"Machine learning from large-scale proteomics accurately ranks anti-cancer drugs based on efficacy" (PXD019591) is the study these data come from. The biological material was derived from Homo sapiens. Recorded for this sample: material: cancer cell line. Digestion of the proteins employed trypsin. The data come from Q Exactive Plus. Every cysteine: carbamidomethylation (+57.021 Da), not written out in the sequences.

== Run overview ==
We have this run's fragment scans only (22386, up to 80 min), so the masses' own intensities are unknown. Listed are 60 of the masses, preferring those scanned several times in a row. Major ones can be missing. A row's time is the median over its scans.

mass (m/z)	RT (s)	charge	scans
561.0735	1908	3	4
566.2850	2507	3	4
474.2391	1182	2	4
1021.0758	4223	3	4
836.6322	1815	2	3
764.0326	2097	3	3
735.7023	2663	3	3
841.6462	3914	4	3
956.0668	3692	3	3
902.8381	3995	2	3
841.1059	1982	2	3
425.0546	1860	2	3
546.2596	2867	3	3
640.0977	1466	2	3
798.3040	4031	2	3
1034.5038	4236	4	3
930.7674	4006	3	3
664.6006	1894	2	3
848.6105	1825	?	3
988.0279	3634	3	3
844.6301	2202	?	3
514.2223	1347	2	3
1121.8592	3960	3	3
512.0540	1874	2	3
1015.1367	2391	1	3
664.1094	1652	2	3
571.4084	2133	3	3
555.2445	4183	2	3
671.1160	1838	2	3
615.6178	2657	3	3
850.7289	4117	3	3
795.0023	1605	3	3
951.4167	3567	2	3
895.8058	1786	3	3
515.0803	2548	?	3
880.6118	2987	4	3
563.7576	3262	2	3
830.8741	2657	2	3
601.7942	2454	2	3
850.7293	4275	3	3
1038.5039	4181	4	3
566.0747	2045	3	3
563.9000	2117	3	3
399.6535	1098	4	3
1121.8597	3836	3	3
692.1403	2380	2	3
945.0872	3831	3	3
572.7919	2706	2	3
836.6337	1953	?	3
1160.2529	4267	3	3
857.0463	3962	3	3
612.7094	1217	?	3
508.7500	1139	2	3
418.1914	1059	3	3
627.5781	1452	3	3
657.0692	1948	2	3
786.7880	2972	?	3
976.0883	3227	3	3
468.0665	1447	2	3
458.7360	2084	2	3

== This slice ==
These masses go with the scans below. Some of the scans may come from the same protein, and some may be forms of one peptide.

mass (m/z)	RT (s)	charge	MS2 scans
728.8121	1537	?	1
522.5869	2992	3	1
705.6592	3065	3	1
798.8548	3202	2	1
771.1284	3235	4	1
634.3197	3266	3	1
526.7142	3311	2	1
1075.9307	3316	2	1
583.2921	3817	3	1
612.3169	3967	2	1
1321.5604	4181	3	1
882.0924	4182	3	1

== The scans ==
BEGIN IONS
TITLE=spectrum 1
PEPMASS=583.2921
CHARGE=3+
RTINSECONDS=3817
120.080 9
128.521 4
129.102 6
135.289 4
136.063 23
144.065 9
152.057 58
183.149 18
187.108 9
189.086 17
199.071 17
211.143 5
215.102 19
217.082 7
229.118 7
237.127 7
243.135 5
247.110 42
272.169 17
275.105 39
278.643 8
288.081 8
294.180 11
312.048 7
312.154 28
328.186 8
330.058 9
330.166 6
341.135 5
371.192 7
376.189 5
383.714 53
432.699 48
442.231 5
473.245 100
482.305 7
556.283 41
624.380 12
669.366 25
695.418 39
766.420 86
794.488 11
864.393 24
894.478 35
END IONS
Match: DTIIDVVGAPLT[Phospho]PNSR
Estimated confidence: 0.99
Could also be: -
Protein: DNA methyltransferase 1-associated protein 1 (DMAP1, Q9NPF5)
Peak assignments:
| m/z | ion |
|---|---|
| 183.15 | internal-PL-CO |
| 187.11 | internal-DV-CO |
| 189.09 | a2 |
| 199.07 | b2-H2O |
| 211.14 | internal-PL |
| 215.10 | internal-DV |
| 217.08 | b2 |
| 229.12 | internal-ID |
| 237.13 | y4²⁺ |
| 278.64 | y5-H3PO4²⁺ |
| 312.15 | b3-H2O |
| 328.19 | internal-IDV |
| 330.17 | b3 |
| 371.19 | internal-DVVG |
| 376.19 | y3 |
| 383.71 | y7-H3PO4²⁺ |
| 432.70 | y7²⁺ |
| 473.25 | y4 |
| 556.28 | y5-H3PO4 |
| 669.37 | y6-H3PO4 |
| 766.42 | y7-H3PO4 |
| 864.39 | y7 |
| 894.48 | y9-H3PO4 |

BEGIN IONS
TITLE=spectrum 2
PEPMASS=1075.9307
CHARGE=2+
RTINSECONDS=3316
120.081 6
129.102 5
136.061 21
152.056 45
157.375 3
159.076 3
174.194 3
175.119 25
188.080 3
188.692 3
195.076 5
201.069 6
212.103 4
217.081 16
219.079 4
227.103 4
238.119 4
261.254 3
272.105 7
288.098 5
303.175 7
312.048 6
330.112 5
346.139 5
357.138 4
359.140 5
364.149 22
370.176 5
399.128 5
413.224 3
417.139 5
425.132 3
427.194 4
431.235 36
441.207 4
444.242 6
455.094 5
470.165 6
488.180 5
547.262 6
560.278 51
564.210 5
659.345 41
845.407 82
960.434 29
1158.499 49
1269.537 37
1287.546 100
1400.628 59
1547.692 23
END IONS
Match: ASMSEFLES[Phospho]EDGEVEQQR
Estimated confidence: 0.99
Could also be: -
Protein: Polycomb protein SUZ12 (SUZ12, Q15022)
Peak assignments:
| m/z | ion |
|---|---|
| 120.08 | immonium F |
| 159.08 | b2 |
| 175.12 | y1 |
| 201.07 | internal-SM-H2O |
| 217.08 | internal-SE |
| 219.08 | internal-SM |
| 272.11 | b3-H2O |
| 303.18 | y2 |
| 346.14 | internal-SEF-H2O |
| 359.14 | b4-H2O |
| 364.15 | internal-SEF |
| 413.22 | y3-H2O |
| 431.24 | y3 |
| 488.18 | b5-H2O |
| 560.28 | y4 |
| 659.35 | y5 |
| 845.41 | y7 |
| 960.43 | y8 |
| 1158.50 | y10-H3PO4 |
| 1287.55 | y11-H3PO4 |
| 1400.63 | y12-H3PO4 |
| 1547.69 | y13-H3PO4 |

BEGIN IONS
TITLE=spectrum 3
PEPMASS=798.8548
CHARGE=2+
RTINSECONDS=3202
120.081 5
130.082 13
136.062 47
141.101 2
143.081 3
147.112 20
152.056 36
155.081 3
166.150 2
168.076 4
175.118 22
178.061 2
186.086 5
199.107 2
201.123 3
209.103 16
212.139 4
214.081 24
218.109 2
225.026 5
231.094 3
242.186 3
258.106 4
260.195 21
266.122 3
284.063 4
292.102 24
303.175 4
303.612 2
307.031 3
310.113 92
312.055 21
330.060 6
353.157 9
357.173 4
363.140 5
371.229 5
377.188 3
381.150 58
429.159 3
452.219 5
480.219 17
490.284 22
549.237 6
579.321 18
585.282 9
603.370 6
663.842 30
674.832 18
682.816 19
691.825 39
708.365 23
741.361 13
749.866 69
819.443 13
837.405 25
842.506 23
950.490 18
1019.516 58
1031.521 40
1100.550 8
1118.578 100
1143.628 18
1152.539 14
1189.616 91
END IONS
Match: DGHAVS[Phospho]IEEYLQR
Estimated confidence: 0.99
Could also be: -
Protein: Zinc finger E-box-binding homeobox 2 (ZEB2, O60315)
Peak assignments:
| m/z | ion |
|---|---|
| 175.12 | y1 |
| 209.10 | internal-HA |
| 266.12 | internal-GHA |
| 292.10 | b3-H2O |
| 303.18 | y2 |
| 310.11 | b3 |
| 353.16 | a4 |
| 363.14 | b4-H2O |
| 381.15 | b4 |
| 452.22 | a5 |
| 480.22 | b5 |
| 549.24 | b6-H3PO4 |
| 579.32 | y4 |
| 663.84 | y11-H3PO4²⁺ |
| 708.37 | y5 |
| 749.87 | precursor-H3PO4²⁺ |
| 837.41 | y6 |
| 950.49 | y7 |
| 1019.52 | y8-H3PO4 |
| 1118.58 | y9-H3PO4 |
| 1189.62 | y10-H3PO4 |

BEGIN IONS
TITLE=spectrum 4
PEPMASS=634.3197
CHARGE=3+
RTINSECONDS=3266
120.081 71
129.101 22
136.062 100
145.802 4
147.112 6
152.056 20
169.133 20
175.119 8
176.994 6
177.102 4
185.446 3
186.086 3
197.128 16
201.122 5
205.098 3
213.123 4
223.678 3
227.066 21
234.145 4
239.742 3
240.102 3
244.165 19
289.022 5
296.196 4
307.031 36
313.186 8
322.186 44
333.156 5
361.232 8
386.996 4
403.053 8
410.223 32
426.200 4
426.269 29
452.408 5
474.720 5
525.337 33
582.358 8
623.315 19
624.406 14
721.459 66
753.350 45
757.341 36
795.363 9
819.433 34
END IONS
Match: KYEQGFITDPVVLS[Phospho]PK
Estimated confidence: 0.99
Could also be: -
Protein: Inosine-5'-monophosphate dehydrogenase 2 (IMPDH2, P12268)
Peak assignments:
| m/z | ion |
|---|---|
| 120.08 | immonium F |
| 129.10 | y1-H2O |
| 147.11 | y1 |
| 169.13 | internal-PV-CO |
| 177.10 | internal-GF-CO |
| 186.09 | internal-QG |
| 197.13 | internal-PV |
| 205.10 | internal-GF |
| 244.17 | y2 |
| 296.20 | internal-PVV |
| 313.19 | y3-H3PO4 |
| 333.16 | internal-QGF |
| 361.23 | y7-H3PO4²⁺ |
| 410.22 | y7²⁺ |
| 426.27 | y4-H3PO4 |
| 525.34 | y5-H3PO4 |
| 623.32 | y5 |
| 624.41 | y6-H3PO4 |
| 721.46 | y7-H3PO4 |
| 753.35 | b6 |
| 819.43 | y7 |

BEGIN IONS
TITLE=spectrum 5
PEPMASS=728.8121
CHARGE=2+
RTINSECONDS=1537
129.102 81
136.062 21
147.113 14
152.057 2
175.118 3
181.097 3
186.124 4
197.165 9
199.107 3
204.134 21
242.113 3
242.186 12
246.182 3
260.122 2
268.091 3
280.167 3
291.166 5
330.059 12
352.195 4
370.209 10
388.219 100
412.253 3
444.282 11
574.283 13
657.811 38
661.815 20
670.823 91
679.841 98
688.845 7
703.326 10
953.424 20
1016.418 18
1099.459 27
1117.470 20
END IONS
Match: KLTS[Phospho]DEEGEPSGK
Estimated confidence: 0.95
Could also be: KLT[Phospho]SDEEGEPSGK [0.05]
The site of the modification is ambiguous.
Protein: RNA polymerase-associated protein LEO1 (LEO1, Q8WVC0)
Peak assignments (first sequence):
| m/z | ion |
|---|---|
| 129.10 | y1-H2O |
| 147.11 | y1 |
| 186.12 | y2-H2O |
| 204.13 | y2 |
| 242.11 | internal-PSG |
| 242.19 | b2 |
| 291.17 | y3 |
| 370.21 | y4-H2O |
| 388.22 | y4 |
| 412.25 | b4-H3PO4 |
| 574.28 | y6 |
| 703.33 | y7 |
| 1016.42 | y10-H3PO4 |
| 1117.47 | y11-H3PO4 |

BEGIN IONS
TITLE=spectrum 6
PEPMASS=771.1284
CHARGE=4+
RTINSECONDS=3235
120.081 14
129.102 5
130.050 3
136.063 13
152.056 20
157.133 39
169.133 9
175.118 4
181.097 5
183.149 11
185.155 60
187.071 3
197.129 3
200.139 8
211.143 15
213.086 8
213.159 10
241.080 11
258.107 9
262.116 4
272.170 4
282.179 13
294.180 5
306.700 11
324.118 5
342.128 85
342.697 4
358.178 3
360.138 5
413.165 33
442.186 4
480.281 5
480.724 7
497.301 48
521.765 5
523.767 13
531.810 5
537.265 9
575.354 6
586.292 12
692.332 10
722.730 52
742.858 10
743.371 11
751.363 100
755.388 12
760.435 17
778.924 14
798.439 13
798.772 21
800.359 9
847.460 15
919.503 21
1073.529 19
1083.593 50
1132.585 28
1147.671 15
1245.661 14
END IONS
Match: no reliable match

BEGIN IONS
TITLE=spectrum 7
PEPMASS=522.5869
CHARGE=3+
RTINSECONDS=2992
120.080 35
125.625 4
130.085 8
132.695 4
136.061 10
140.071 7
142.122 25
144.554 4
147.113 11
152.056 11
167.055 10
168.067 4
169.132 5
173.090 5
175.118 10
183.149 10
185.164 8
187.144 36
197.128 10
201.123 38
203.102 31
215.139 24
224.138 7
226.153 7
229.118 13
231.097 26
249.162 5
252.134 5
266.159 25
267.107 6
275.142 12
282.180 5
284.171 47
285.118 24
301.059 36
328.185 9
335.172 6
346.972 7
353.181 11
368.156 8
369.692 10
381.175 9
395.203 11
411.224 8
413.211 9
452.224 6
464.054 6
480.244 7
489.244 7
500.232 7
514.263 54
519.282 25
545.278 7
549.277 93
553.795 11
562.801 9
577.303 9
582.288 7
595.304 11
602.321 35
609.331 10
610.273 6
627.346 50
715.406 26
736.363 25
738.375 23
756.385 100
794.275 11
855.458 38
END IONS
Match: ITESS[Phospho]LVEITEHK
Estimated confidence: 0.85
Could also be: ITES[Phospho]SLVEITEHK [0.15]
The site of the modification is ambiguous.
Protein: Protein SCAF11 (SCAF11, Q99590)
Peak assignments (first sequence):
| m/z | ion |
|---|---|
| 130.09 | y1-NH3 |
| 147.11 | y1 |
| 187.14 | a2 |
| 197.13 | b2-H2O |
| 201.12 | internal-VE-CO |
| 203.10 | internal-TE-CO |
| 215.14 | b2 |
| 229.12 | internal-VE |
| 231.10 | internal-TE |
| 266.16 | y2-H2O |
| 267.11 | internal-EH |
| 284.17 | y2 |
| 368.16 | internal-TEH |
| 369.69 | y6-H2O²⁺ |
| 395.20 | y3-H2O |
| 413.21 | y3 |
| 500.23 | b5-H3PO4 |
| 514.26 | y4 |
| 519.28 | y9-H3PO4²⁺ |
| 562.80 | y10-H3PO4²⁺ |
| 609.33 | y5-H2O |
| 627.35 | y5 |
| 738.38 | y6-H2O |
| 756.39 | y6 |
| 855.46 | y7 |

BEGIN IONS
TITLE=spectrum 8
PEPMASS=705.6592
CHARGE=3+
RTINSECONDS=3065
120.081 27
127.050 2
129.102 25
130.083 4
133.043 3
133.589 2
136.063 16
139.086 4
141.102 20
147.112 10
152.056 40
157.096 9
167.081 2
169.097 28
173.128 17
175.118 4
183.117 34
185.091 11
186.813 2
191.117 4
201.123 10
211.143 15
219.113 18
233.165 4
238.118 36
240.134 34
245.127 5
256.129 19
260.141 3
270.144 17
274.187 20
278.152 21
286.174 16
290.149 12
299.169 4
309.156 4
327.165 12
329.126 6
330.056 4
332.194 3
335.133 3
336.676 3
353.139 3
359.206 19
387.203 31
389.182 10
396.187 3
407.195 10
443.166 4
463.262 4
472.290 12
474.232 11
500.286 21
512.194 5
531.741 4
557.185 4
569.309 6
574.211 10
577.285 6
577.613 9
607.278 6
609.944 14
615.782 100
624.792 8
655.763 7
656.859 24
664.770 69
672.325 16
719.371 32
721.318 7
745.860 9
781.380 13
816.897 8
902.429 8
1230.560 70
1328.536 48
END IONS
Match: LSSPAAFLPACNS[Phospho]PSKEMK
Estimated confidence: 0.99
Could also be: -
Protein: C2 domain-containing protein 5 (C2CD5, Q86YS7)
Peak assignments:
| m/z | ion |
|---|---|
| 120.08 | immonium F |
| 129.10 | y1-H2O |
| 133.04 | immonium C(cam) |
| 141.10 | internal-PA-CO |
| 147.11 | y1 |
| 157.10 | internal-SP-CO |
| 167.08 | internal-SP-H2O |
| 169.10 | internal-PA |
| 173.13 | a2 |
| 185.09 | internal-SP |
| 191.12 | internal-AF-CO |
| 201.12 | b2 |
| 211.14 | internal-LP |
| 219.11 | internal-AF |
| 238.12 | internal-SPA-H2O |
| 240.13 | internal-PAA |
| 256.13 | internal-SPA |
| 260.14 | y2-H2O |
| 270.14 | b3-H2O |
| 278.15 | y2 |
| 290.15 | internal-AAF |
| 327.17 | internal-SPAA |
| 329.13 | internal-PAC |
| 332.19 | internal-AFL |
| 387.20 | internal-PAAF |
| 389.18 | y3-H2O |
| 407.20 | y3 |
| 443.17 | internal-PACN |
| 500.29 | internal-PAAFL |
| 531.74 | y9-H3PO4²⁺ |
| 609.94 | y16³⁺ |
| 615.78 | y11-H3PO4²⁺ |
| 655.76 | y11-H2O²⁺ |
| 664.77 | y11²⁺ |
| 672.33 | y12-H3PO4²⁺ |
| 719.37 | y6 |
| 721.32 | y12²⁺ |
| 745.86 | y13-H3PO4²⁺ |
| 781.38 | y14-H3PO4²⁺ |
| 816.90 | y15-H3PO4²⁺ |
| 902.43 | y8-H3PO4 |
| 1230.56 | y11-H3PO4 |
| 1328.54 | y11 |

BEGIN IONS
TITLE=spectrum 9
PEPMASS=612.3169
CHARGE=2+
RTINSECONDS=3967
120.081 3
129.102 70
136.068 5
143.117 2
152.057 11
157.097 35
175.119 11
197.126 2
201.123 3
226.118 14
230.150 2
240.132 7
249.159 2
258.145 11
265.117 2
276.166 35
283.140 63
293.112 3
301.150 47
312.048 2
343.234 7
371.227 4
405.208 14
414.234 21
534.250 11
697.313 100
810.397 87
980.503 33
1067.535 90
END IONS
Match: KEYIDGLETR
Estimated confidence: 0.70
Could also be: none of these [0.30]
Protein: Cyclic AMP-responsive element-binding protein 3-like protein 3 (CREB3L3, Q68CJ9), if the peptide is right
Peak assignments:
| m/z | ion |
|---|---|
| 175.12 | y1 |
| 230.15 | a2 |
| 240.13 | b2-H2O |
| 258.15 | b2 |
| 276.17 | y2 |
| 405.21 | y3 |

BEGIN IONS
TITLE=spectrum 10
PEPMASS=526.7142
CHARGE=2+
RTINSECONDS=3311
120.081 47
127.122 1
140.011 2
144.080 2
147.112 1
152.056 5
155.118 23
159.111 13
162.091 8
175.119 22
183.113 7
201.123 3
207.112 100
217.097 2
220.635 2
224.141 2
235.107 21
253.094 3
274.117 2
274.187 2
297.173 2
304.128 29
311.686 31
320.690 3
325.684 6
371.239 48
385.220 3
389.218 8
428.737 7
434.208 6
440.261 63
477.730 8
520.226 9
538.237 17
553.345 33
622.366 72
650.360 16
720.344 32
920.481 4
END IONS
Match: SFS[Phospho]IS[Phospho]PVR
Estimated confidence: 0.99
Could also be: -
Protein: Protein SON (SON, P18583)
Peak assignments:
| m/z | ion |
|---|---|
| 120.08 | immonium F |
| 175.12 | y1 |
| 207.11 | a2 |
| 217.10 | b2-H2O |
| 220.64 | y4-H3PO4²⁺ |
| 235.11 | b2 |
| 274.19 | y2 |
| 304.13 | b3-H3PO4 |
| 371.24 | y3 |
| 434.21 | y7-H3PO4²⁺ |
| 440.26 | y4-H3PO4 |
| 477.73 | precursor-H3PO4²⁺ |
| 520.23 | y4-H2O |
| 538.24 | y4 |
| 553.35 | y5-H3PO4 |
| 720.34 | y6-H3PO4 |

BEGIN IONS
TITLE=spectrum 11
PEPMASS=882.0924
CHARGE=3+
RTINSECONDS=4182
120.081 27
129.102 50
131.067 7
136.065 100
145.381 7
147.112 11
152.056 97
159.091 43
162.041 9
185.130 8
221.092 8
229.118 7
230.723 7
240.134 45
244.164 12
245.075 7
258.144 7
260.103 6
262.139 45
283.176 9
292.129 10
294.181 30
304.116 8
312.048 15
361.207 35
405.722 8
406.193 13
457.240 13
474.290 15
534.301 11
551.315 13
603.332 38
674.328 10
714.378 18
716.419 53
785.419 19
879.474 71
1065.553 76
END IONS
Match: KEPPVYAAGS[Phospho]LEEQWYLEIVDK
Estimated confidence: 0.99
Could also be: -
Protein: Zinc finger protein 512 (ZNF512, Q96ME7)
Peak assignments:
| m/z | ion |
|---|---|
| 129.10 | y1-H2O |
| 147.11 | y1 |
| 159.09 | immonium W |
| 240.13 | b2-H2O |
| 258.14 | b2 |
| 262.14 | y2 |
| 294.18 | internal-PPV |
| 361.21 | y3 |
| 406.19 | internal-YLE |
| 457.24 | b9²⁺ |
| 474.29 | y4 |
| 551.32 | b5 |
| 603.33 | y5 |
| 714.38 | b6 |
| 716.42 | y6 |
| 785.42 | b7 |
| 879.47 | y7 |
| 1065.55 | y8 |

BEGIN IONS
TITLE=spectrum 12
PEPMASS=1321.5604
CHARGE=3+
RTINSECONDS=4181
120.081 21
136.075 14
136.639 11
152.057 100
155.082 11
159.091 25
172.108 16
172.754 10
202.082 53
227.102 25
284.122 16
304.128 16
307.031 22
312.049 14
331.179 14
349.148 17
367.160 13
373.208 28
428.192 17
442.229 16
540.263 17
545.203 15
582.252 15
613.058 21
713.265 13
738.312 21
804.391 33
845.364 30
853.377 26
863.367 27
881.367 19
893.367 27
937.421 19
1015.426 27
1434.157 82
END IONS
Match: SNFSSGPGFPEYGYPADTVWPAMEQVS[Phospho]SRPTS[Phospho]PEK
Estimated confidence: 0.25
Could also be: SNFSSGPGFPEYGYPADTVWPAMEQVSS[Phospho]RPTS[Phospho]PEK [0.20]; none of these [0.55]
The site of the modification is ambiguous.
Protein: Protein transport protein Sec16A (SEC16A, O15027), if the peptide is right
Peak assignments (first sequence):
| m/z | ion |
|---|---|
| 120.08 | immonium F |
| 136.08 | immonium Y |
| 159.09 | immonium W |
| 202.08 | b2 |
| 284.12 | internal-PAD |
| 349.15 | b3 |
| 373.21 | y3 |
| 442.23 | y4-H3PO4 |
| 738.31 | y6 |
| 853.38 | y15-H3PO4²⁺ |
| 863.37 | b9-H2O |
| 881.37 | b9 |
| 893.37 | y15-H2O²⁺ |

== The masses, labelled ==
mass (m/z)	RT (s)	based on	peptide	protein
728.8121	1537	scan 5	KLTS[Phospho]DEEGEPSGK (site uncertain)	LEO1
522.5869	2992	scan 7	ITESS[Phospho]LVEITEHK (site uncertain)	SCAF11
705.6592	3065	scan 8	LSSPAAFLPACNS[Phospho]PSKEMK	C2CD5
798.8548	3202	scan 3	DGHAVS[Phospho]IEEYLQR	ZEB2
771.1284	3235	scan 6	unassigned	-
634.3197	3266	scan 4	KYEQGFITDPVVLS[Phospho]PK	IMPDH2
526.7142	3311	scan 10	SFS[Phospho]IS[Phospho]PVR	SON
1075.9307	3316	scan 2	ASMSEFLES[Phospho]EDGEVEQQR	SUZ12
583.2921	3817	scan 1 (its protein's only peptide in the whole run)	DTIIDVVGAPLT[Phospho]PNSR	DMAP1 (rests on one peptide)
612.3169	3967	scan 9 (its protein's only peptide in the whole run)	KEYIDGLETR (uncertain)	CREB3L3, if the peptide is right (rests on one peptide)
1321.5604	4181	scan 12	SNFSSGPGFPEYGYPADTVWPAMEQVS[Phospho]SRPTS[Phospho]PEK (only a guess)	SEC16A, if the peptide is right
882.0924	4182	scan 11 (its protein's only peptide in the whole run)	KEPPVYAAGS[Phospho]LEEQWYLEIVDK	ZNF512 (rests on one peptide)